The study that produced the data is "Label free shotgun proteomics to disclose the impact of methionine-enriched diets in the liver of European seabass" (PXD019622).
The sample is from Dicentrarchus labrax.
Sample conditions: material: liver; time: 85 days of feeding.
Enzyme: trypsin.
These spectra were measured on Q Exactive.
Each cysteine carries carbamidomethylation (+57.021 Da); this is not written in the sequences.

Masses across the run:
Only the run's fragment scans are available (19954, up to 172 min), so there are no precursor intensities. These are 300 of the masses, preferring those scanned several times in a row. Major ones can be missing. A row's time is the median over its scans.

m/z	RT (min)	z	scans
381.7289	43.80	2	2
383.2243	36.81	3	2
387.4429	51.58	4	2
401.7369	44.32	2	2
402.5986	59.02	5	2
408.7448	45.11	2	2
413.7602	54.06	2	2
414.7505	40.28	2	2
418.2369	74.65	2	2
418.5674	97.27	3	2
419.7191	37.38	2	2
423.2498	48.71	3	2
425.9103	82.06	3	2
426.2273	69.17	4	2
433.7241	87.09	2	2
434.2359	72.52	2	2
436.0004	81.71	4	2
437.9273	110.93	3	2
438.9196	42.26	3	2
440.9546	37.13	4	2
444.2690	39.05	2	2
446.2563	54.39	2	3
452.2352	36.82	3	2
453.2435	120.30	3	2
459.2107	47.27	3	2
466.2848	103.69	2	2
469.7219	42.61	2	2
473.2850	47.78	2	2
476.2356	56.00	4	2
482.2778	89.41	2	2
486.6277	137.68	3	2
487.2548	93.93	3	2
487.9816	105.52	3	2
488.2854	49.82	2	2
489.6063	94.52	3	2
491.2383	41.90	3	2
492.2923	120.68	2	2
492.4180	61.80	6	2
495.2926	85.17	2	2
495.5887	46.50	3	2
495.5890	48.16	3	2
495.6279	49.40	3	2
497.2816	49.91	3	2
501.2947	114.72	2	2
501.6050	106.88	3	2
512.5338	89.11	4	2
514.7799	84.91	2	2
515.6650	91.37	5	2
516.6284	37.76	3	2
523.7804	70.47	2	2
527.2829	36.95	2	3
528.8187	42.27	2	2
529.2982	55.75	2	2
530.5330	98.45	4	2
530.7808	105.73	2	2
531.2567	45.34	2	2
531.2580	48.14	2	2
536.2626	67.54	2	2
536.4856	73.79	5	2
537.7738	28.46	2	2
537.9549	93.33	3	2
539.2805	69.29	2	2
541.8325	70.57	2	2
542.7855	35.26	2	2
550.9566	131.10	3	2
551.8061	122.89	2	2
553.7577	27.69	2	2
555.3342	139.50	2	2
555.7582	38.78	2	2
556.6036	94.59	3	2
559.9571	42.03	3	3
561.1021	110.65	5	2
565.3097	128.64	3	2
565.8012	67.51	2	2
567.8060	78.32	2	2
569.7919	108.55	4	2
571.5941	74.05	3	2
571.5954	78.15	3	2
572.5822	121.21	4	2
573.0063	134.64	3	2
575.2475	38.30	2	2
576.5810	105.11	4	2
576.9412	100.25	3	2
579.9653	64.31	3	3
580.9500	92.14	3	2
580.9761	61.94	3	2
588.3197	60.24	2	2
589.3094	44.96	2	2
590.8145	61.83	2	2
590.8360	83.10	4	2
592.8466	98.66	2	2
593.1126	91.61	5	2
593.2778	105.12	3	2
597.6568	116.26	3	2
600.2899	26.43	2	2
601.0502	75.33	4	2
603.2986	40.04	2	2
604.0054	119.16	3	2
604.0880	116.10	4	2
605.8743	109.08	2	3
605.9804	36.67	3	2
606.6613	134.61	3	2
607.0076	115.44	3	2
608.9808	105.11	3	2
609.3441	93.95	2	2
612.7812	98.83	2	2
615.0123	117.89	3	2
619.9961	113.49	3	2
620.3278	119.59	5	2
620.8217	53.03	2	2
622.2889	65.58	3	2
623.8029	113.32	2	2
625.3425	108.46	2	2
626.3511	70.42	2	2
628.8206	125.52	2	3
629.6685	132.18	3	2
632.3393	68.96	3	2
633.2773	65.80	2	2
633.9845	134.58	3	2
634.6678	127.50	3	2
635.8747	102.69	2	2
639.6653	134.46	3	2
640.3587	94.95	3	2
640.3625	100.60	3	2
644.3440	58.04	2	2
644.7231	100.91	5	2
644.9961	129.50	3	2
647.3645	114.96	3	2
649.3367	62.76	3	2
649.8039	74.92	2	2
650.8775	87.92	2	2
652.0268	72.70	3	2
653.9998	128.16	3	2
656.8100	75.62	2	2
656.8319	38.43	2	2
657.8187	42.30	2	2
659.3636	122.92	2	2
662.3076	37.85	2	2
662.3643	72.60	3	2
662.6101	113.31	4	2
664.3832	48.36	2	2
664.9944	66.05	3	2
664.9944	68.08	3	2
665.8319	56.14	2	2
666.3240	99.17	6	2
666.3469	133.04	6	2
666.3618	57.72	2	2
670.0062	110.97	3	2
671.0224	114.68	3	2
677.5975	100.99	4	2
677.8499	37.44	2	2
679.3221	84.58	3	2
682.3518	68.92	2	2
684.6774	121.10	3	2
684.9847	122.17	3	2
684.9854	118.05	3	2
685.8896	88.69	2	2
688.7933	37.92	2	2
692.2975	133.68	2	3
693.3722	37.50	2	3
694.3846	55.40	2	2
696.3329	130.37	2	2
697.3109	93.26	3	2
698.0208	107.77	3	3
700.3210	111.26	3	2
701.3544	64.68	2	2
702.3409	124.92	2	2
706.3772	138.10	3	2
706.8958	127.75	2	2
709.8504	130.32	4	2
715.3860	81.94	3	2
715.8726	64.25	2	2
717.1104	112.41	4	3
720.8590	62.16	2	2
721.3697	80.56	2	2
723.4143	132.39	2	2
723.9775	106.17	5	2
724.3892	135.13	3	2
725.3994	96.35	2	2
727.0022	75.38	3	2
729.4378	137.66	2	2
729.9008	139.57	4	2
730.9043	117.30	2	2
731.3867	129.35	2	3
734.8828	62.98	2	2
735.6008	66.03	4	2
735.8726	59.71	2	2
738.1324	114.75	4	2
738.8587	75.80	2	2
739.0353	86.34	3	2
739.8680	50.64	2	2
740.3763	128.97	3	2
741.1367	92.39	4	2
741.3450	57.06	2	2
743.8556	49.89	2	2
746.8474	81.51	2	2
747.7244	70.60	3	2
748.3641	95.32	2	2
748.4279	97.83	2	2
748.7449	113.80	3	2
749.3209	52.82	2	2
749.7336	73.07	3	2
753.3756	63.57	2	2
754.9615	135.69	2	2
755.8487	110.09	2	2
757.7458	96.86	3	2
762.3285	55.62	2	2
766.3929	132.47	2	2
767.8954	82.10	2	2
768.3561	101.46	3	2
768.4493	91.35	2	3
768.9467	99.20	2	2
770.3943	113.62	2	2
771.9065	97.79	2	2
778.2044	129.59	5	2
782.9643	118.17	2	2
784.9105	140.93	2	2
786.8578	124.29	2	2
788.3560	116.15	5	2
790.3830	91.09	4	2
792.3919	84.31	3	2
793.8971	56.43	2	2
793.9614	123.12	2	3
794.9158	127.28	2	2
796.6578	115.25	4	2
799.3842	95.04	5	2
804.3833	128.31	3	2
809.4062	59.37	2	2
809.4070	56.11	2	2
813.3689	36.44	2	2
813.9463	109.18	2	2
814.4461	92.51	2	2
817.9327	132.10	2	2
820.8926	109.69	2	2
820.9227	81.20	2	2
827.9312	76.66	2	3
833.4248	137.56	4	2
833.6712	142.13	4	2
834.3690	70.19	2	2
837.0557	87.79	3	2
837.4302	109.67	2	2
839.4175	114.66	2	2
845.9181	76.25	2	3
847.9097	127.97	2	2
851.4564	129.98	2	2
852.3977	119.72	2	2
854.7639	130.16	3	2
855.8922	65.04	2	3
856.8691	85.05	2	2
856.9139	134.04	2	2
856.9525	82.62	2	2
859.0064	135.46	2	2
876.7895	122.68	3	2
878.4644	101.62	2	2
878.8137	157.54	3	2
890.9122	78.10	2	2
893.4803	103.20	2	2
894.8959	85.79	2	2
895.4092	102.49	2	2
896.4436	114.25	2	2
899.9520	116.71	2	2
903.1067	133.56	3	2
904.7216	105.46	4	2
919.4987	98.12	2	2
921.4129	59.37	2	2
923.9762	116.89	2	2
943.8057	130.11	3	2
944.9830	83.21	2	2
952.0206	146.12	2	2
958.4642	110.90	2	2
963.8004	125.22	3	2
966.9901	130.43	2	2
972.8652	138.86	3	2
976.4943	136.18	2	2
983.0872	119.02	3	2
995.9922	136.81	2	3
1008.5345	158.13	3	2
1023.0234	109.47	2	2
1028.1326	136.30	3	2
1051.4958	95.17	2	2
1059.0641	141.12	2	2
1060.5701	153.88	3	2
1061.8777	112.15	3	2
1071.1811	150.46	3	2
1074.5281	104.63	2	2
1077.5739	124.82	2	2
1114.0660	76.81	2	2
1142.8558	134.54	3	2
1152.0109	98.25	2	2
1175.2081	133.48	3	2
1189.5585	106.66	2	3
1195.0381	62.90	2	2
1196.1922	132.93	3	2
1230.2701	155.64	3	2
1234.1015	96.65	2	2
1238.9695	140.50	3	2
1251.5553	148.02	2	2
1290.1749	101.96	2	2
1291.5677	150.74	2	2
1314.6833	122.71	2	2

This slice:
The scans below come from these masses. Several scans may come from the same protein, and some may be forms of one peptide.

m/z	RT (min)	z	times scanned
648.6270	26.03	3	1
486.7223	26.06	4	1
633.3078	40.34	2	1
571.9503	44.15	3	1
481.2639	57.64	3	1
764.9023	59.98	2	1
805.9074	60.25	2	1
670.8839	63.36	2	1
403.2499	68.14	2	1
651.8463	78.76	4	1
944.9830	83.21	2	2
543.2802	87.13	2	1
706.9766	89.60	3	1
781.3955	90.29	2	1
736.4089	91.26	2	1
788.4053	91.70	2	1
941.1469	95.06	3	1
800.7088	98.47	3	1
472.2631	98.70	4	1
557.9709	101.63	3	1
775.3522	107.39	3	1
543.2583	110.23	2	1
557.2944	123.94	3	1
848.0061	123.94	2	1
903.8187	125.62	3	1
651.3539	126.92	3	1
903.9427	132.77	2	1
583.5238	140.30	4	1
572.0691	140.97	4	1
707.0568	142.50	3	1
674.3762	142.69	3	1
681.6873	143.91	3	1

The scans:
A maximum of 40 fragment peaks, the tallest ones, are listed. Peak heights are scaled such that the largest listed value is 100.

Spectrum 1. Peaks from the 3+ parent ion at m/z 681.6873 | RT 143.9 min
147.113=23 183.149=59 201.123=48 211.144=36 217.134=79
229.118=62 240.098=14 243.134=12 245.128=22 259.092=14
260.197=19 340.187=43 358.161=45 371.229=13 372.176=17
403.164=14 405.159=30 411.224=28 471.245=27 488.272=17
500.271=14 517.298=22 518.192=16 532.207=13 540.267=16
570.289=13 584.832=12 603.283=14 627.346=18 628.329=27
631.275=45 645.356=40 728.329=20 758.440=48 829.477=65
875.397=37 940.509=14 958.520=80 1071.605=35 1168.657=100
Matched peaks: y1 (147.113) | int(PL-CO) (183.149) | a2 (201.123) | int(PL) (211.144) | int(PF-CO) (217.134) | b2 (229.118) | int(EL) (243.134) | int(PF) (245.128) | int(EE) (259.092) | y2 (260.197) | int(PLE) (340.187) | b3 (358.161) | y3-H2O (371.229) | int(EEL) (372.176) | int(ELC) (403.164) | int(CPF) (405.159) | int(PLEA) (411.224) | b4 (471.245) | y4-NH3 (500.271) | y4 (517.298) | int(EELC) (532.207) | y10^2 (584.832) | a5 (603.283) | y5-H2O (627.346) | y5-NH3 (628.329) | b5 (631.275) | y5 (645.356) | b6 (728.329) | y6 (758.440) | y7 (829.477) | b7 (875.397) | y8-H2O (940.509) | y8 (958.520) | y9 (1071.605) | y10 (1168.657)
Ranking: {"VEELCPFPLEALQQELK": "firm"}
From: 2-oxoadipate dehydrogenase complex component E1 (A0A8C4IHJ2)

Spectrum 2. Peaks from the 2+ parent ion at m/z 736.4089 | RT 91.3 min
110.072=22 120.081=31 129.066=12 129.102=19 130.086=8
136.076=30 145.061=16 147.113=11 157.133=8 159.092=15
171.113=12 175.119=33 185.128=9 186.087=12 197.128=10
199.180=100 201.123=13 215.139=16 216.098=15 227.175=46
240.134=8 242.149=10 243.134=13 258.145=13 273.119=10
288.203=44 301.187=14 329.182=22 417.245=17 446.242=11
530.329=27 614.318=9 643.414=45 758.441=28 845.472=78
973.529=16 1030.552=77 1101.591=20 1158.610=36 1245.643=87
Matched peaks: int(GA) (129.066) | int(SG) (145.061) | y1 (175.119) | int(GQ) (186.087) | a2 (199.180) | int(LS) (201.123) | int(LE-CO) (215.139) | int(QS) (216.098) | b2 (227.175) | int(LSG-H2O) (240.134) | int(LE) (243.134) | int(LSG) (258.145) | int(GQS) (273.119) | y2 (288.203) | int(LSGA) (329.182) | y3 (417.245) | y4 (530.329) | y12-H2O^2 (614.318) | y5 (643.414) | y6 (758.441) | y7 (845.472) | y8 (973.529) | y9 (1030.552) | y10 (1101.591) | y11 (1158.610) | y12 (1245.643)
Ranking: {"ILSGAGQSDILELR": "firm"}
From: P-type phospholipid transporter (LOC127354138, A0A8C4HAU3)

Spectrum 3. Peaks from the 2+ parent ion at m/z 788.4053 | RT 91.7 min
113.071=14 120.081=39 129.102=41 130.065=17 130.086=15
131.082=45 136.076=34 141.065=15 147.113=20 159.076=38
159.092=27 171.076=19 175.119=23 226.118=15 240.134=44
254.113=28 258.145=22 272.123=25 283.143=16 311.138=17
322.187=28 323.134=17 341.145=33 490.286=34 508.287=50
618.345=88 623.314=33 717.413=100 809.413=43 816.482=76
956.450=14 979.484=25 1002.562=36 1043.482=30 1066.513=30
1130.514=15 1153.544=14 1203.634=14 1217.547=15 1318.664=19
Matched peaks: y1-H2O (129.102) | y1-NH3 (130.086) | a2 (131.082) | b2-H2O (141.065) | y1 (147.113) | b2 (159.076) | immonium W (159.092) | b3-H2O (240.134) | b3 (258.145) | y4 (490.286) | y6 (618.345) | y7 (717.413) | y8 (816.482) | y9 (1002.562) | y11 (1203.634) | y12 (1318.664)
Ranking: {"GTVDSNWVVGATLEK": "firm"}
From: Translocase of outer mitochondrial membrane 40 homolog (yeast) (tomm40, A0A8C4DA18)

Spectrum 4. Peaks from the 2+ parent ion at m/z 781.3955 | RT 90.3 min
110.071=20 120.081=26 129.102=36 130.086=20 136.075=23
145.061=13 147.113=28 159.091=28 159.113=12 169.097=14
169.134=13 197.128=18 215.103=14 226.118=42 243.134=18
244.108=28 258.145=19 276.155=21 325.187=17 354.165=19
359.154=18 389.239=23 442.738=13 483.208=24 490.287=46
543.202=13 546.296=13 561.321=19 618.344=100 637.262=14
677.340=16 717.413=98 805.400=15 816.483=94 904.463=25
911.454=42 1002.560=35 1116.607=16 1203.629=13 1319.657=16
Matched peaks: y1-H2O (129.102) | y1-NH3 (130.086) | b2 (145.061) | y1 (147.113) | immonium W (159.091) | int(VD) (215.103) | b3-H2O (226.118) | int(LE) (243.134) | y2-H2O (258.145) | y2 (276.155) | b4 (359.154) | y3 (389.239) | y4 (490.287) | b6-NH3 (543.202) | y5 (561.321) | y6 (618.344) | y7 (717.413) | y8 (816.483) | y9 (1002.560) | y10 (1116.607) | y11 (1203.629)
Ranking: {"GSVDSNWVVGATLEK": "firm"}
From: a variant or close relative of Translocase of outer mitochondrial membrane 40 homolog (yeast) (tomm40, A0A8C4DA18)
Apparently also in the isolation window: GWEEGVVQMSVGQR, 2+, precursor 781.37. Ions: b2 (244.108) | y5 (546.296) | y6 (677.340) | y7 (805.400) | y8 (904.463)

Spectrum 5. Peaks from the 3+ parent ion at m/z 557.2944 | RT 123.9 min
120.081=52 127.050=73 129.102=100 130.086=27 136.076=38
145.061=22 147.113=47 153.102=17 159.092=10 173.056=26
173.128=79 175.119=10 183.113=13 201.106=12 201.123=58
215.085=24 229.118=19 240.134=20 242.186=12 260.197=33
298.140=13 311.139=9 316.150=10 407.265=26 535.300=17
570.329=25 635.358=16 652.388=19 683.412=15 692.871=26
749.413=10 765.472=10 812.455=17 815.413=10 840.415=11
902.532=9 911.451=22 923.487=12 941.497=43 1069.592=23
Matched peaks: immonium F (120.081) | y1-H2O (129.102) | y1-NH3 (130.086) | immonium Y (136.076) | a2 (145.061) | y1 (147.113) | b2 (173.056) | int(SL-CO) (173.128) | int(SL-H2O) (183.113) | int(SL) (201.123) | int(DL) (229.118) | y2-H2O (242.186) | y2 (260.197) | int(LDS-H2O) (298.140) | int(YF) (311.139) | int(LDS) (316.150) | y3 (407.265) | y8^2 (535.300) | y4 (570.329) | y10^2 (635.358) | y5 (683.412) | y11^2 (692.871) | y12^2 (749.413) | y6 (812.455) | b8-H2O (840.415) | y7-H2O (923.487) | y7 (941.497) | y8 (1069.592)
Ranking: {"GDLDSLKEELYFLK": "firm"}
From: Si:ch211-243g18.2 (si:ch211-243g18.2, A0A8C4I6J9)

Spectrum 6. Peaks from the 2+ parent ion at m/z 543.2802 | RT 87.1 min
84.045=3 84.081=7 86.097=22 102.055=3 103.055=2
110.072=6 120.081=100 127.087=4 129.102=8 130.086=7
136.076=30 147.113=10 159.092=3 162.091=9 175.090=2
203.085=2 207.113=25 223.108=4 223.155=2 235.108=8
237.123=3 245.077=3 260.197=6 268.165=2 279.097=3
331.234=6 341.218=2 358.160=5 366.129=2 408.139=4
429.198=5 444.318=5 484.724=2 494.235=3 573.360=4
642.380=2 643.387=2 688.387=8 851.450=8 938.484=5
Matched peaks: immonium E-H2O (84.045) | immonium K-NH3 (84.081) | immonium L/I (86.097) | immonium E (102.055) | immonium F (120.081) | y1-H2O (129.102) | y1-NH3 (130.086) | immonium Y (136.076) | y1 (147.113) | a2 (207.113) | b2 (235.108) | int(DE) (245.077) | y2 (260.197) | int(YD) (279.097) | y3 (331.234) | int(DEL) (358.160) | int(SYD) (366.129) | int(YDE) (408.139) | int(DELA) (429.198) | y4 (444.318) | y5 (573.360) | y6 (688.387) | y7 (851.450) | y8 (938.484)
Ranking: {"FSYDELALK": "firm"}
From: Lipase (lipf, A0A8P4GRT7)

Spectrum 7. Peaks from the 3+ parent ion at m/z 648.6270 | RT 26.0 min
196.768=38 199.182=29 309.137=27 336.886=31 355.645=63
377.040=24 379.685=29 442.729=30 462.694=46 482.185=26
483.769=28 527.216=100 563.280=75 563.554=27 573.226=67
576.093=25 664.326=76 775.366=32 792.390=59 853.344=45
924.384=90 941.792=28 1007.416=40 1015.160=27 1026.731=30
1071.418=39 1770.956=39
Matched peaks: b6^2 (355.645) | b8^2 (462.694) | b9^2 (527.216) | y7 (563.280) | b5 (573.226) | y8 (664.326) | y9-NH3 (775.366) | y9 (792.390) | b8 (924.384)
Ranking: {"HGCAFHVDEVQTGGGSTGK": "good"}
From: 4-aminobutyrate aminotransferase, mitochondrial (abat, A0A8C4DWR6)

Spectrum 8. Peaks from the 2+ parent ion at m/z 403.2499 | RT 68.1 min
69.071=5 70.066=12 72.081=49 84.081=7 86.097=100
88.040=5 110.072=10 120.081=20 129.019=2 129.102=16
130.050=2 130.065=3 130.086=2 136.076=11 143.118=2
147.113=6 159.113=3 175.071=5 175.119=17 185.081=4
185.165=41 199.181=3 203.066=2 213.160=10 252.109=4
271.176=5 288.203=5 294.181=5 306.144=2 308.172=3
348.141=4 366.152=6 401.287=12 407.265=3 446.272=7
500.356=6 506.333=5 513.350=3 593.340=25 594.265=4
Matched peaks: immonium V (72.081) | immonium L/I (86.097) | immonium F (120.081) | y1 (175.119) | a2 (185.165) | b2 (213.160) | y2-NH3 (271.176) | y2 (288.203) | int(FGT) (306.144) | y4 (446.272) | y5 (593.340)
Ranking: {"LVFGTLR": "good"}
From: Purine nucleoside phosphorylase (A0A8C4HG48)

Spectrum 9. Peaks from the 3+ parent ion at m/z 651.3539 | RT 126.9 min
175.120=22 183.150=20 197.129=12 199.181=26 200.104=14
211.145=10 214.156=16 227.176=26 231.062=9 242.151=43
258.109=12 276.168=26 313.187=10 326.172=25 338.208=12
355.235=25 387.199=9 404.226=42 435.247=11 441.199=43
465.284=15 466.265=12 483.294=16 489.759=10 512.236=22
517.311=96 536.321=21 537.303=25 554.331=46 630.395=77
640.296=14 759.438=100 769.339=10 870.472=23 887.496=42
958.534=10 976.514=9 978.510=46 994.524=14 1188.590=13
Matched peaks: y1 (175.120) | int(PL-CO) (183.150) | int(LL-CO) (199.181) | int(QA) (200.104) | int(PL) (211.145) | a2 (214.156) | int(LL) (227.176) | int(DD) (231.062) | b2 (242.151) | int(QE) (258.109) | y2 (276.168) | int(LQA) (313.187) | int(PLD) (326.172) | b3-NH3 (338.208) | b3 (355.235) | y3-NH3 (387.199) | y3 (404.226) | y7-H2O^2 (435.247) | int(PLDD) (441.199) | b4-H2O (465.284) | b4-NH3 (466.265) | b4 (483.294) | int(PLDDA) (512.236) | y4 (517.311) | b5-H2O (536.321) | b5-NH3 (537.303) | b5 (554.331) | y5 (630.395) | int(PLDDAQ) (640.296) | y6 (759.438) | y7-NH3 (870.472) | y7 (887.496) | y8 (958.534) | b9-H2O (976.514) | b9 (994.524) | y10 (1188.590)
Ranking: {"QLLQAPLDDAQEILQTR": "firm"}
From: Protein transport protein SEC23 (sec23b, A0A8C4IDX6)

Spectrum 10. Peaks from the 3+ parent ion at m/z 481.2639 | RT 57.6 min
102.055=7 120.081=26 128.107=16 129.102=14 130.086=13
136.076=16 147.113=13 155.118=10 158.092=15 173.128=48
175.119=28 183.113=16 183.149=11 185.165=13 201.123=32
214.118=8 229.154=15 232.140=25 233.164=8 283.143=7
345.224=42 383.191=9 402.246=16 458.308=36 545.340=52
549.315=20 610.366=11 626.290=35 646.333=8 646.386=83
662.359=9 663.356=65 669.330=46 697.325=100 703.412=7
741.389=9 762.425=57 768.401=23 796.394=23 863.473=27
Matched peaks: immonium E (102.055) | y1-NH3 (158.092) | y1 (175.119) | y2 (232.140) | y3 (345.224) | y4 (458.308) | y5 (545.340) | b6 (626.290) | y6 (646.386) | a7 (669.330) | b7 (697.325) | a8 (768.401) | b8 (796.394)
Ranking: {"RPGEEGAVTSLLGR": "firm"}
From: Translocase of outer mitochondrial membrane 40 homolog (yeast) (tomm40, A0A8C4DA18)
Apparently also in the isolation window: VTVNFINR, 2+, precursor 481.77. Ions: b2 (201.123) | y3 (402.246) | y4 (549.315) | y5 (663.356) | y6 (762.425) | y7 (863.473)

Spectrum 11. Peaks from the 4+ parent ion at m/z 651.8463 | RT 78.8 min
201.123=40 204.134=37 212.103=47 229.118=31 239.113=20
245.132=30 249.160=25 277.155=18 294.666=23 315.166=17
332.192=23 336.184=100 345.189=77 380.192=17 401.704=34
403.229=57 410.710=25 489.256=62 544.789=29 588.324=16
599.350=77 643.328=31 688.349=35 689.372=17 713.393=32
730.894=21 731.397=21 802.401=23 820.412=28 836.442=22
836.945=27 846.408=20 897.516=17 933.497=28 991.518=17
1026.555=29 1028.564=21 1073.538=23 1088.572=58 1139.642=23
Matched peaks: int(VT) (201.123) | y2 (204.134) | int(PN) (212.103) | b2 (239.113) | b4^2 (245.132) | b5^2 (294.666) | y3-NH3 (315.166) | y3 (332.192) | b6-H2O^2 (336.184) | b6^2 (345.189) | int(HLE) (380.192) | b7-H2O^2 (401.704) | y4 (403.229) | b7^2 (410.710) | b4 (489.256) | b5 (588.324) | y6 (599.350) | b6 (689.372) | y7 (713.393) | y14^2 (730.894) | y14^2+i (731.397) | b7-H2O (802.401) | b7 (820.412) | y16^2 (836.442) | y16^2+i (836.945) | y9 (897.516) | b8 (933.497) | y10 (1026.555) | y11 (1139.642)
Ranking: {"HTLHVTMLPNPSHLEAINPVAQGK": "firm"}
From: 2-oxoadipate dehydrogenase complex component E1 (A0A8C4IHJ2)

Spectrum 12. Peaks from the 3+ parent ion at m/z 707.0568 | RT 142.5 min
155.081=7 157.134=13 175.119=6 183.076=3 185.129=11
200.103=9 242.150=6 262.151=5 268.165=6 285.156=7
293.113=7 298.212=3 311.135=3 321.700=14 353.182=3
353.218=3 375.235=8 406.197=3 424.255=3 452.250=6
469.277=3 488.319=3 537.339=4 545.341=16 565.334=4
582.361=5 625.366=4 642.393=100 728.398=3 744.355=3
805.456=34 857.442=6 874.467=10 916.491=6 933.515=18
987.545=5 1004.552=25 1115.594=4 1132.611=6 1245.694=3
Matched peaks: int(PG) (155.081) | a2 (157.134) | y1 (175.119) | b2 (185.129) | int(QA) (200.103) | int(LQ) (242.150) | y2 (262.151) | int(PGI) (268.165) | int(LNG) (285.156) | int(YE) (293.113) | b3 (298.212) | y6^2 (321.700) | y3 (375.235) | int(LYE) (406.197) | b5-NH3 (452.250) | b5 (469.277) | y4 (488.319) | y5 (545.341) | b6-NH3 (565.334) | b6 (582.361) | y6-NH3 (625.366) | y6 (642.393) | b7-NH3 (728.398) | y7 (805.456) | b8-NH3 (857.442) | b8 (874.467) | y8-NH3 (916.491) | y8 (933.515) | b9 (987.545) | y9 (1004.552) | y10 (1132.611) | y11 (1245.694)
Ranking: {"ALLNGLYELQAQYPGILSR": "firm"}
From: 4-aminobutyrate aminotransferase, mitochondrial (abat, A0A8C4DWR6)

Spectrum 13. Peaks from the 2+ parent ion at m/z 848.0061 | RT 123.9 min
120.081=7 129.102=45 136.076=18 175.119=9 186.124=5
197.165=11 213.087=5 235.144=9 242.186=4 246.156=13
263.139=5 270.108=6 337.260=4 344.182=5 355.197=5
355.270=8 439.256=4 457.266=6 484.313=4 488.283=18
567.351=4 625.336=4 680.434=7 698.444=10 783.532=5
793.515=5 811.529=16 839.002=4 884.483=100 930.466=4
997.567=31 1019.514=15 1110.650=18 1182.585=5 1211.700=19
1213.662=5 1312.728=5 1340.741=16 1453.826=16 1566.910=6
Matched peaks: y1 (175.119) | b2 (242.186) | y2 (246.156) | b3-H2O (337.260) | int(LET) (344.182) | b3 (355.270) | int(LLET) (457.266) | b4 (484.313) | y4 (488.283) | b5-H2O (567.351) | b6-H2O (680.434) | b6 (698.444) | a7 (783.532) | b7-H2O (793.515) | b7 (811.529) | precursor-H2O^2 (839.002) | y8 (884.483) | y9 (997.567) | y10 (1110.650) | y11 (1211.700) | y12 (1340.741) | y13 (1453.826) | y14 (1566.910)
Ranking: {"KLLETLLPLADLEAR": "fair"}

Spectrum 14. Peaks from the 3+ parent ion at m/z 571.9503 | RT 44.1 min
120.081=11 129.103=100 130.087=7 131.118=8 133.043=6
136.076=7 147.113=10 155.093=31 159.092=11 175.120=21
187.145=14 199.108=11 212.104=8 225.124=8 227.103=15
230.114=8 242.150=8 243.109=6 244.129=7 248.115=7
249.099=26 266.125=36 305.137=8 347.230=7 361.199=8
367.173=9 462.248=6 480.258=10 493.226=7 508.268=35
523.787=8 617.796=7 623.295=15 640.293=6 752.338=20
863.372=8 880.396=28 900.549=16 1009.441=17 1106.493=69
Matched peaks: immonium F (120.081) | immonium W (159.092) | y1 (175.120) | int(PE-CO) (199.108) | int(QT-H2O) (212.104) | int(PE) (227.103) | int(QT) (230.114) | b2-H2O (248.115) | b2-NH3 (249.099) | b2 (266.125) | y2 (361.199) | b3 (367.173) | b4-H2O (462.248) | b4 (480.258) | y3 (508.268) | y9^2 (617.796) | y4 (623.295) | y5 (752.338) | y6-NH3 (863.372) | y6 (880.396) | y7 (1009.441) | y8 (1106.493)
Ranking: {"HQTLKPEQEDFWR": "firm"}
From: Lipase (lipf, A0A8P4GRT7)

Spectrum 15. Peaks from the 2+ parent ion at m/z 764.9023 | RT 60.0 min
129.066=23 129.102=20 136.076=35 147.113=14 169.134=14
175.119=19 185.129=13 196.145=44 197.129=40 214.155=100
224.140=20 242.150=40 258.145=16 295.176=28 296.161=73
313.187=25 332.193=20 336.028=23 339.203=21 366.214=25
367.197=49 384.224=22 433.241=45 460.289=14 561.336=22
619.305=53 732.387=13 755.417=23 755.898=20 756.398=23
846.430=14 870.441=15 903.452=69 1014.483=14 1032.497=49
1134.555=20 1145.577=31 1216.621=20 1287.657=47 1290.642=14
Matched peaks: y1-H2O (129.102) | y1 (147.113) | int(IA) (185.129) | a2 (214.155) | b2-H2O (224.140) | b2 (242.150) | y2-NH3 (258.145) | b3-H2O (295.176) | b3-NH3 (296.161) | b3 (313.187) | y3 (332.193) | b4-H2O (366.214) | b4-NH3 (367.197) | b4 (384.224) | y4 (433.241) | y6 (619.305) | y7 (732.387) | precursor-H2O^2 (755.898) | precursor-H2O^2+i (756.398) | y8 (846.430) | y9 (903.452) | y10-H2O (1014.483) | y10 (1032.497) | y11 (1145.577) | y12 (1216.621) | y13 (1287.657)
Ranking: {"QIAALEGNLGETGQK": "firm"}
From: Si:ch211-243g18.2 (si:ch211-243g18.2, A0A8C4I6J9)

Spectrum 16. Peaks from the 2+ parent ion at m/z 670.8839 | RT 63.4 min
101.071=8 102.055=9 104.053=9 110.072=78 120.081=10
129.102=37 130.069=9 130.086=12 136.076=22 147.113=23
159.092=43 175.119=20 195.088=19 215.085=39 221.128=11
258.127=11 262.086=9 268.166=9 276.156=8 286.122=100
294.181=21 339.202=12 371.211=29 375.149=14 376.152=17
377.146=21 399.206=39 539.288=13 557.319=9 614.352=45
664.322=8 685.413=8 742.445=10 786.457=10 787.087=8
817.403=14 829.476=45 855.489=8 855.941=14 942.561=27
Matched peaks: none
Ranking: no reliable match

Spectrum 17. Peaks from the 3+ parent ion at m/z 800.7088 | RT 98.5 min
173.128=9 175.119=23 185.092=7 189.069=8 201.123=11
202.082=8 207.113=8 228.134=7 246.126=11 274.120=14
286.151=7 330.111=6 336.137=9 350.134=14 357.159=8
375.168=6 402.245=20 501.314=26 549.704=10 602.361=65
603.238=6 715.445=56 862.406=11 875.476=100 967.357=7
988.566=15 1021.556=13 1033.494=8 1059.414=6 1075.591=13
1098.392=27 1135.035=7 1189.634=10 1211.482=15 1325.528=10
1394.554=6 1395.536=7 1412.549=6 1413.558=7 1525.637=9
Matched peaks: int(SL-CO) (173.128) | y1 (175.119) | b2 (189.069) | int(SL) (201.123) | int(NS) (202.082) | int(IN) (228.134) | int(LC-CO) (246.126) | int(LC) (274.120) | y2-NH3 (286.151) | b3 (336.137) | int(CLT-H2O) (357.159) | int(CLT) (375.168) | y3 (402.245) | y4 (501.314) | b9^2 (549.704) | y5 (602.361) | y6 (715.445) | y7 (875.476) | y8 (988.566) | y9 (1075.591) | b9 (1098.392) | y19^2 (1135.035) | y10 (1189.634) | b10 (1211.482) | b11 (1325.528) | b12-H2O (1394.554) | b12-NH3 (1395.536) | b12 (1412.549) | b12+i (1413.558) | b13 (1525.637)
Ranking: {"MGFCSDREDINSLCLTVVQR": "firm"}
From: Hydroxymethylglutaryl-CoA synthase (hmgcs1, A0A8P4K822)

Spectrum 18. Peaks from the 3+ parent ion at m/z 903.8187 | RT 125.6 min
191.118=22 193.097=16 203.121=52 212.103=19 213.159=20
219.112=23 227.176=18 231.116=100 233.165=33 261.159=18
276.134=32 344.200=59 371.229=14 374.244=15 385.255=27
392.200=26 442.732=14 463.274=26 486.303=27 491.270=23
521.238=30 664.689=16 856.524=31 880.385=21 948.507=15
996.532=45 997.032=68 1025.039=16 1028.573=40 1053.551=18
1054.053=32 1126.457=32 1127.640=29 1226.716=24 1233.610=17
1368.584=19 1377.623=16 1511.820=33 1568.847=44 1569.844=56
Matched peaks: a2 (203.121) | int(GGP) (212.103) | b2 (231.116) | int(LF-CO) (233.165) | int(LF) (261.159) | b3 (344.200) | int(ELK) (371.229) | int(LFI) (374.244) | y3 (385.255) | int(MLF) (392.200) | a4 (463.274) | y4 (486.303) | b4 (491.270) | y7 (856.524) | y19^2 (996.532) | y19^2+i (997.032) | y20^2 (1025.039) | y9 (1028.573) | y21^2 (1053.551) | y21^2+i (1054.053) | y10 (1127.640) | y11 (1226.716) | y14 (1511.820) | y15 (1568.847) | y15+i (1569.844)
Ranking: {"VMLFIGGPPTQGPGMVVGDELKTPIR": "firm"}
From: Protein transport protein SEC23 (sec23b, A0A8C4IDX6)
Apparently also in the isolation window: AFGYEIDMMEVGMEGK, 2+, precursor 903.89. Ions: b2 (219.112) | b3 (276.134) | y5 (521.238) | y8 (880.385) | y10 (1126.457) | y12 (1368.584)

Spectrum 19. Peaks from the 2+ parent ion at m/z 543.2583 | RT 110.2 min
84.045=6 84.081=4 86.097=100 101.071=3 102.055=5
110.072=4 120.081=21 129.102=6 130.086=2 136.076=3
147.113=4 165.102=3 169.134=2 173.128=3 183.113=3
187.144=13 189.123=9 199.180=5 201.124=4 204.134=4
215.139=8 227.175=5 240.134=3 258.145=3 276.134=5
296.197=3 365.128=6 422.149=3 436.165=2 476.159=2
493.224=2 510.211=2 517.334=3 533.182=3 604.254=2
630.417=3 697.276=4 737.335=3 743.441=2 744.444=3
Matched peaks: immonium Q-NH3 (84.045) | immonium L/I (86.097) | immonium Q (101.071) | immonium F (120.081) | int(VT-CO) (173.128) | int(VT-H2O) (183.113) | int(TI-CO) (187.144) | y2 (189.123) | int(VT) (201.124) | int(TI) (215.139) | int(GVT-H2O) (240.134) | int(GVT) (258.145) | b2 (276.134) | int(CGF) (365.128) | int(CGFG) (422.149) | b3 (436.165) | b4-NH3 (476.159) | b6 (697.276)
Ranking: {"FQCGFGVTIG": "good"}
From: Translocase of outer mitochondrial membrane 40 homolog (yeast) (tomm40, A0A8C4DA18)

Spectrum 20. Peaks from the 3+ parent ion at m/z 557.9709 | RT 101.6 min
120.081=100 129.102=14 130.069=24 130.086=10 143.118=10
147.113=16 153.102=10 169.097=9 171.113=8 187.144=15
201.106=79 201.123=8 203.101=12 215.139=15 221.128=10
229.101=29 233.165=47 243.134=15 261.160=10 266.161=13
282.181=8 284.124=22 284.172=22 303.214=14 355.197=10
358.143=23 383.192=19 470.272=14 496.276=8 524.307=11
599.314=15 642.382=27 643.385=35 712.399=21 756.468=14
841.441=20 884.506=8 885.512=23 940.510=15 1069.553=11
Matched peaks: immonium F (120.081) | y1-H2O (129.102) | y1-NH3 (130.086) | y1 (147.113) | a2 (233.165) | b2 (261.160) | y2-H2O (266.161) | y2 (284.172) | y4 (470.272) | y5 (599.314) | y6 (712.399) | y7 (841.441) | y8 (940.510) | y9 (1069.553)
Ranking: {"FLQTLEVELESVHK": "firm"}
From: Si:ch211-243g18.2 (si:ch211-243g18.2, A0A8C4I6J9)

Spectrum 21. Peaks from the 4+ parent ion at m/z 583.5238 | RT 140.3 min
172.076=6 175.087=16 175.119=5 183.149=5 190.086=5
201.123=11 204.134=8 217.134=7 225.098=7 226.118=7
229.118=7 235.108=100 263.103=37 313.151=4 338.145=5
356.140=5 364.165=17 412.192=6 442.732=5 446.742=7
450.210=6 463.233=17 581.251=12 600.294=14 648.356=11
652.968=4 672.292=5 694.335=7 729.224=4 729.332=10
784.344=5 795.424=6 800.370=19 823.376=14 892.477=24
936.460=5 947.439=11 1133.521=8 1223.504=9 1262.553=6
Matched peaks: y2 (204.134) | int(SH) (225.098) | int(PQ) (226.118) | a2 (235.108) | b2 (263.103) | int(PQS) (313.151) | int(AEH) (338.145) | int(SHM) (356.140) | y3 (364.165) | int(PQSH) (450.210) | y4 (463.233) | int(PQSHM) (581.251) | y5 (600.294) | int(PQSHMI) (694.335) | y6 (729.332) | y7 (800.370) | y8 (947.439) | y9 (1133.521) | y10 (1262.553)
Ranking: {"DFLPQSHMIEWFAEHVCGK": "firm"}
From: Lipase (lipf, A0A8P4GRT7)

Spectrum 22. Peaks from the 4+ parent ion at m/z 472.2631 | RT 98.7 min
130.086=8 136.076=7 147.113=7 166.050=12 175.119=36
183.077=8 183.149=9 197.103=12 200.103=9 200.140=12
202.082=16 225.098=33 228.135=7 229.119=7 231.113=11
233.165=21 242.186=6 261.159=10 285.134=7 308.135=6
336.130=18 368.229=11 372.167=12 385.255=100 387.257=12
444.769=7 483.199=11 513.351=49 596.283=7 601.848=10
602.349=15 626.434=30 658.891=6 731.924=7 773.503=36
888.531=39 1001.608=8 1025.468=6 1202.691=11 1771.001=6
Matched peaks: y1 (175.119) | b2-NH3 (183.077) | int(SH-CO) (197.103) | b2 (200.103) | int(NL-CO) (200.140) | int(SN) (202.082) | int(SH) (225.098) | int(NL) (228.135) | int(LD) (229.119) | int(FL-CO) (233.165) | int(LK) (242.186) | int(FL) (261.159) | int(HF) (285.134) | y3-NH3 (368.229) | int(SHF) (372.167) | y3 (385.255) | y6^2 (387.257) | y7^2 (444.769) | y4 (513.351) | y10^2 (601.848) | y5 (626.434) | y12^2 (731.924) | y6 (773.503) | y7 (888.531) | y8 (1001.608) | y10 (1202.691)
Ranking: {"AQSHFLSNLDFLKPIR": "firm"}
From: P-type phospholipid transporter (LOC127354138, A0A8C4HAU3)

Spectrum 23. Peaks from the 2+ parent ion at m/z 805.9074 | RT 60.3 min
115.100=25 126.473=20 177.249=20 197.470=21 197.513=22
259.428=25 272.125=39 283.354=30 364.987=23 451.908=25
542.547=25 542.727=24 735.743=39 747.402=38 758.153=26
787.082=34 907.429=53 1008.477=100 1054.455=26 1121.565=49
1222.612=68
Matched peaks: b3-H2O (272.125) | y7 (747.402) | y8 (907.429) | y9 (1008.477) | y10 (1121.565) | y11 (1222.612)
Ranking: {"STTVTLTCGTETALR": "good"}
From: Glucosidase 2 subunit beta (LOC127379638, A0A8C4E8T8)

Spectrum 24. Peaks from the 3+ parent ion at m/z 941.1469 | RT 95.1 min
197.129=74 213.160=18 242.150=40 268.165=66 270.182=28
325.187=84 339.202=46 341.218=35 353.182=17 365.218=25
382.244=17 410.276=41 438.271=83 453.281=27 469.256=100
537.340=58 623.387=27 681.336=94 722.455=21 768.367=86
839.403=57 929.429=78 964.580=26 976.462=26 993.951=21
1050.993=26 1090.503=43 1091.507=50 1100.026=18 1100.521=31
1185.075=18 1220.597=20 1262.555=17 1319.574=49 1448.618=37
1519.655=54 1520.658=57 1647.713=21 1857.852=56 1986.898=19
Matched peaks: int(PV) (197.129) | int(IV) (213.160) | int(IQ) (242.150) | int(PVA) (268.165) | int(GIV) (270.182) | int(PVAG) (325.187) | int(PIQ) (339.202) | int(VAGI) (341.218) | b4-NH3 (365.218) | b4 (382.244) | int(PVAGI) (438.271) | b5 (453.281) | y3 (469.256) | int(PVAGIV) (537.340) | b7 (623.387) | y5 (681.336) | b8 (722.455) | y6 (768.367) | y7 (839.403) | y17^2 (929.429) | b10 (964.580) | y8 (976.462) | y18^2 (993.951) | y9 (1090.503) | y20-NH3^2 (1091.507) | y20^2 (1100.026) | y20^2+i (1100.521) | y22^2 (1185.075) | y23^2 (1220.597) | y11 (1262.555) | y12 (1319.574) | y13 (1448.618) | y14 (1519.655) | y14+i (1520.658) | y15 (1647.713) | y17 (1857.852) | y18 (1986.898)
Ranking: {"GKPVAGIVIEPIQAEGGDNHASPDFFR": "firm"}
From: 4-aminobutyrate aminotransferase, mitochondrial (abat, A0A8C4DWR6)

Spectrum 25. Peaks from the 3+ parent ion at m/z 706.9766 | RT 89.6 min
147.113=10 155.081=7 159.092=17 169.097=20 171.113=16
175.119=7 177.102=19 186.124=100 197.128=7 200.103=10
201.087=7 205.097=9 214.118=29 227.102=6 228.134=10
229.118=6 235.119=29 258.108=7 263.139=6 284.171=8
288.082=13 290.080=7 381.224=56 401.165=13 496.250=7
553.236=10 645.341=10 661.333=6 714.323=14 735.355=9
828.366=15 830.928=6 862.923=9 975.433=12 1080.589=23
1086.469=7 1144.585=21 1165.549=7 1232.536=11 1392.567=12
Matched peaks: y1 (147.113) | a2 (186.124) | b2 (214.118) | int(ID) (229.118) | int(PH) (235.119) | int(EQ) (258.108) | y2 (284.171) | int(DGD) (288.082) | int(CE) (290.080) | y3 (381.224) | int(IDGD) (401.165) | y4 (496.250) | y6 (714.323) | y7 (828.366) | y8 (975.433) | y9-NH3 (1086.469) | y10 (1232.536) | y11 (1392.567)
Ranking: {"NVIDGDLCEQFNSMDPHK": "firm"}
From: Splicing factor 3B subunit 3 (sf3b3, A0A8C4EUA8)

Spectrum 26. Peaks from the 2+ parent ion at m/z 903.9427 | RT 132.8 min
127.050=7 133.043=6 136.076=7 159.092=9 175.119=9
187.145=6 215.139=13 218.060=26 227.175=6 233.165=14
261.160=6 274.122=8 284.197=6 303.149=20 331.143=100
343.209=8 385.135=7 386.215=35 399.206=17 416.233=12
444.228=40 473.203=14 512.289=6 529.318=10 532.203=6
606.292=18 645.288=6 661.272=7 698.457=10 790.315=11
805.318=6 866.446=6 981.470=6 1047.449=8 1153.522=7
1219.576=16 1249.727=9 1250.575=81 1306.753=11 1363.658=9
Matched peaks: a1 (133.043) | b2 (218.060) | int(IL) (227.175) | int(FI-CO) (233.165) | int(FI) (261.160) | int(IC) (274.122) | int(GIL) (284.197) | a3 (303.149) | b3 (331.143) | int(PGDD) (385.135) | a4 (416.233) | b4 (444.228) | int(PGDDF) (532.203) | y5 (606.292) | int(PGDDFI) (645.288) | y7 (866.446) | y8 (981.470) | y10 (1153.522) | y11 (1250.575) | y12 (1363.658)
Ranking: {"CGILLPGDDFICLEGK": "firm"}
From: Calcium-transporting ATPase (atp2b1a, A0A8C4IC83)

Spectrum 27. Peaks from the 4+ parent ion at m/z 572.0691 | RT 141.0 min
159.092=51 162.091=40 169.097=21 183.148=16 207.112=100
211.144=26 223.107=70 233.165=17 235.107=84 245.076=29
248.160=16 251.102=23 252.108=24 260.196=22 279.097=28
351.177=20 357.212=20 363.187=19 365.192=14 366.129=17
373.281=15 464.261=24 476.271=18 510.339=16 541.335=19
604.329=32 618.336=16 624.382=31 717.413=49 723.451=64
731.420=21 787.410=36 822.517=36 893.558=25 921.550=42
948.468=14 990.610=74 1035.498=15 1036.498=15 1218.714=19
Matched peaks: int(PA) (169.097) | int(LP-CO) (183.148) | a2 (207.112) | int(LP) (211.144) | int(SY-CO) (223.107) | b2 (235.107) | int(DE) (245.076) | int(SY) (251.102) | int(NH) (252.108) | y2 (260.196) | int(YD) (279.097) | int(VNH) (351.177) | int(LKD) (357.212) | int(NHI) (365.192) | int(SYD) (366.129) | y3 (373.281) | int(VNHI) (464.261) | y4 (510.339) | int(PAVVNH) (618.336) | y5 (624.382) | y6 (723.451) | y7 (822.517) | y8 (893.558) | y9 (990.610) | y11 (1218.714)
Ranking: {"FSYDELALKDLPAVVNHILK": "firm"}
From: Lipase (lipf, A0A8P4GRT7)

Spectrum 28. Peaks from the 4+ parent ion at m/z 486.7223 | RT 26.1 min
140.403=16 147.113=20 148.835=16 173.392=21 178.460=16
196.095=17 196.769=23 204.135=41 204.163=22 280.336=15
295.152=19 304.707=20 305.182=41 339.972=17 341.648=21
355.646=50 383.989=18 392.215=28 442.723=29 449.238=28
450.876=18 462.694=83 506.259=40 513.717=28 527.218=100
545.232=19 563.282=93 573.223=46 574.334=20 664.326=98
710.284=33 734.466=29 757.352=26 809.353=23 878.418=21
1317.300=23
The same neutral mass as scan 7, in a different charge state and at about the same time. Recurring here: that scan's b5, b6^2, b8^2, b9^2, y7 and y8.
Matched peaks: y1 (147.113) | y2 (204.135) | y3 (305.182) | b6^2 (355.646) | y4 (392.215) | y5 (449.238) | b8^2 (462.694) | y6 (506.259) | b9^2 (527.218) | a5 (545.232) | y7 (563.282) | b5 (573.223) | y8 (664.326) | b6 (710.284) | b7 (809.353)
Ranking: {"HGCAFHVDEVQTGGGSTGK": "firm"}
From: 4-aminobutyrate aminotransferase, mitochondrial (abat, A0A8C4DWR6)

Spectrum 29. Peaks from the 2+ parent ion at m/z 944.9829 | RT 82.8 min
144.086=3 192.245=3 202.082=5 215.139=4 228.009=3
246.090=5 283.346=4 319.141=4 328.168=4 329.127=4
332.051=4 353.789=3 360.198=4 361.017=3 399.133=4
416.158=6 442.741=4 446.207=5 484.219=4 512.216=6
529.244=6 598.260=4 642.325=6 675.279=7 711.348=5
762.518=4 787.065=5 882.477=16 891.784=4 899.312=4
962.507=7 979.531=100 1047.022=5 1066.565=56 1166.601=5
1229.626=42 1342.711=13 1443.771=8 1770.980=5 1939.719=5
Matched peaks: int(SN) (202.082) | int(TL) (215.139) | int(NM) (246.090) | y3 (360.198) | b4 (446.207) | b5-H2O (529.244) | b6-H2O (642.325) | y8 (882.477) | y9-NH3 (962.507) | y9 (979.531) | y10 (1066.565) | y11 (1229.626) | y12 (1342.711) | y13 (1443.771)
Ranking: {"LSNMTLYSPPPTNLQGR": "good"}
From: 2-oxoadipate dehydrogenase complex component E1 (A0A8C4IHJ2)

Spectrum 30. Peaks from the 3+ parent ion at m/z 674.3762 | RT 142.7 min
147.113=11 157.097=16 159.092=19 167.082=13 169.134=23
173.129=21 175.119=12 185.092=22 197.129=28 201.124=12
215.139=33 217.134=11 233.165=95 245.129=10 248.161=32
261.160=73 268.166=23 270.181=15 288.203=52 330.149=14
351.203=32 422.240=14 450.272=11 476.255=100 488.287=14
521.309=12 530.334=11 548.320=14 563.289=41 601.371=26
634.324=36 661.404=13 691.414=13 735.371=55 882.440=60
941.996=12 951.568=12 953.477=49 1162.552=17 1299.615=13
Matched peaks: y1 (147.113) | int(VG) (157.097) | int(SP-H2O) (167.082) | int(PV-CO) (169.134) | int(TV-CO) (173.129) | int(SP) (185.092) | int(PV) (197.129) | int(TV) (201.124) | a2 (233.165) | y2 (248.161) | b2 (261.160) | int(APV) (268.166) | int(VGL) (270.181) | int(PMT) (330.149) | y4 (476.255) | b5 (530.334) | y5 (563.289) | b6 (601.371) | y6 (634.324) | y7 (735.371) | y8 (882.440) | b10-H2O (951.568) | y9 (953.477)
Ranking: {"LFVGLAPVATVAFTASPMTK": "firm"}
From: Lipase (lipf, A0A8P4GRT7)

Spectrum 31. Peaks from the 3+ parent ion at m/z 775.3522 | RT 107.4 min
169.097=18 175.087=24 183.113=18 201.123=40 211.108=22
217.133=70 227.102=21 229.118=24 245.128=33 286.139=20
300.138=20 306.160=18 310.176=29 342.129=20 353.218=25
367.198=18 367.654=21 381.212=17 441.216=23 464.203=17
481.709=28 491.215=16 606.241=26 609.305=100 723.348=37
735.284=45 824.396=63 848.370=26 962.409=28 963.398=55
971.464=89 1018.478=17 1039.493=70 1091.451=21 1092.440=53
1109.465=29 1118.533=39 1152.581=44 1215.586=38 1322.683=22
Matched peaks: int(PA) (169.097) | int(PF-CO) (217.133) | int(EP) (227.102) | int(PF) (245.128) | int(PAM) (300.138) | y2 (310.176) | int(DEP) (342.129) | b6-H2O^2 (367.654) | y3 (441.216) | b8-H2O^2 (481.709) | b4-H2O (491.215) | b5-NH3 (606.241) | y5 (609.305) | y6 (723.348) | b6-NH3 (735.284) | y7 (824.396) | b7-NH3 (848.370) | b8-H2O (962.409) | b8-NH3 (963.398) | y8 (971.464) | b9-H2O (1091.451) | b9-NH3 (1092.440) | b9 (1109.465) | y9 (1118.533) | y10 (1215.586)
Ranking: {"QWGHNELDEPFFTNPAMYK": "good"}
From: 2-oxoadipate dehydrogenase complex component E1 (A0A8C4IHJ2)
Apparently also in the isolation window: EVGLLSDEVELYGK, 2+, precursor 775.90. Ions: b2 (229.118) | b3 (286.139) | y3 (367.198) | y9 (1039.493) | y10 (1152.581) | y12 (1322.683)

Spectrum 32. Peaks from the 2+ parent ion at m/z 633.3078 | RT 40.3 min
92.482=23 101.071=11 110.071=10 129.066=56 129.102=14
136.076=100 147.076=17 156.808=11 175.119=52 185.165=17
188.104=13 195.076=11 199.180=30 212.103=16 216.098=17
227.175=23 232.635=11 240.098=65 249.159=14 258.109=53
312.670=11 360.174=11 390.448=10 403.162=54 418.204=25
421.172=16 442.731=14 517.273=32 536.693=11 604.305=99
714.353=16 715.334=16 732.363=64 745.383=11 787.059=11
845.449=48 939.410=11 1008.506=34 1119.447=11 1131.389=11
Matched peaks: immonium Q (101.071) | immonium Y (136.076) | y1 (175.119) | int(QS-CO) (188.104) | int(QS) (216.098) | b2-H2O (240.098) | b2 (258.109) | b3-H2O (403.162) | y3 (418.204) | b3 (421.172) | y4 (517.273) | y5 (604.305) | y6-H2O (714.353) | y6-NH3 (715.334) | y6 (732.363) | y7 (845.449) | y8 (1008.506)
Ranking: {"EQYLQSVQDR": "firm"}
From: Succinate dehydrogenase [ubiquinone] iron-sulfur subunit, mitochondrial (sdhb, A0A8C4EEV7)

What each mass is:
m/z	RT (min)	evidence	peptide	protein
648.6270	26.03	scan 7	HGCAFHVDEVQTGGGSTGK	abat
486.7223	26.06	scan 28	HGCAFHVDEVQTGGGSTGK	abat
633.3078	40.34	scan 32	EQYLQSVQDR	sdhb
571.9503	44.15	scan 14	HQTLKPEQEDFWR	lipf
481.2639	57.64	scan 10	RPGEEGAVTSLLGR	tomm40
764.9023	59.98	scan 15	QIAALEGNLGETGQK	si:ch211-243g18.2
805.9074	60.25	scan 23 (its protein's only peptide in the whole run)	STTVTLTCGTETALR	Glucosidase 2 subunit beta (A0A8C4E8T8) (rests on one peptide)
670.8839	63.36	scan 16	unknown	-
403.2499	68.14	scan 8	LVFGTLR	Purine nucleoside phosphorylase (A0A8C4HG48)
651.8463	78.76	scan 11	HTLHVTMLPNPSHLEAINPVAQGK	2-oxoadipate dehydrogenase complex component E1 (A0A8C4IHJ2)
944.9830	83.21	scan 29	LSNMTLYSPPPTNLQGR	2-oxoadipate dehydrogenase complex component E1 (A0A8C4IHJ2)
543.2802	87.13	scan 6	FSYDELALK	lipf
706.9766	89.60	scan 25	NVIDGDLCEQFNSMDPHK	sf3b3
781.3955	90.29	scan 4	GSVDSNWVVGATLEK	a variant or close relative of tomm40
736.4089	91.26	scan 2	ILSGAGQSDILELR	P-type phospholipid transporter (A0A8C4HAU3)
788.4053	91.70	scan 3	GTVDSNWVVGATLEK	tomm40
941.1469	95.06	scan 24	GKPVAGIVIEPIQAEGGDNHASPDFFR	abat
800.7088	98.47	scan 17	MGFCSDREDINSLCLTVVQR	hmgcs1
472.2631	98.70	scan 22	AQSHFLSNLDFLKPIR	P-type phospholipid transporter (A0A8C4HAU3)
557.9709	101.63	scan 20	FLQTLEVELESVHK	si:ch211-243g18.2
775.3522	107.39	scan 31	QWGHNELDEPFFTNPAMYK	2-oxoadipate dehydrogenase complex component E1 (A0A8C4IHJ2)
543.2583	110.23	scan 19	FQCGFGVTIG	tomm40
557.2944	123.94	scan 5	GDLDSLKEELYFLK	si:ch211-243g18.2
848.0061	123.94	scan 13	KLLETLLPLADLEAR (uncertain)	-
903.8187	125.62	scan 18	VMLFIGGPPTQGPGMVVGDELKTPIR	sec23b
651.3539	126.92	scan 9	QLLQAPLDDAQEILQTR	sec23b
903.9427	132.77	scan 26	CGILLPGDDFICLEGK	atp2b1a
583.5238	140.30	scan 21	DFLPQSHMIEWFAEHVCGK	lipf
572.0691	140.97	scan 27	FSYDELALKDLPAVVNHILK	lipf
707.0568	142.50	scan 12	ALLNGLYELQAQYPGILSR	abat
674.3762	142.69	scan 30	LFVGLAPVATVAFTASPMTK	lipf
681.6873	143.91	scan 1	VEELCPFPLEALQQELK	2-oxoadipate dehydrogenase complex component E1 (A0A8C4IHJ2)

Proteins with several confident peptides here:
- Scans 1, 11, 29 and 31: 4 peptides of 2-oxoadipate dehydrogenase complex component E1 (A0A8C4IHJ2). These scans cover residues 284-307, 439-457, 499-515 and 841-857 of its 925 residues.
- Scans 2 and 22: 2 peptides of P-type phospholipid transporter (LOC127354138, A0A8C4HAU3). These scans cover residues 230-245 and 1921-1934 of its 2281 residues.
- Scans 3, 4, 10 and 19: 4 peptides of Translocase of outer mitochondrial membrane 40 homolog (yeast) (tomm40, A0A8C4DA18) or of its close relatives.
- Scans 5, 15 and 20: 3 peptides of Si:ch211-243g18.2 (si:ch211-243g18.2, A0A8C4I6J9). These scans cover residues 192-205 and 294-322 of its 428 residues.
- Scans 6, 14, 21, 27 and 30: 5 peptides of Lipase (lipf, A0A8P4GRT7). These scans cover residues 139-171, 206-225 and 242-260 of its 407 residues.
- Scans 7, 12, 24 and 28: 3 peptides of 4-aminobutyrate aminotransferase, mitochondrial (abat, A0A8C4DWR6). These scans cover residues 286-312, 321-339 and 416-434 of its 502 residues.
- Scans 9 and 18: 2 peptides of Protein transport protein SEC23 (sec23b, A0A8C4IDX6). These scans cover residues 287-312 and 684-700 of its 766 residues.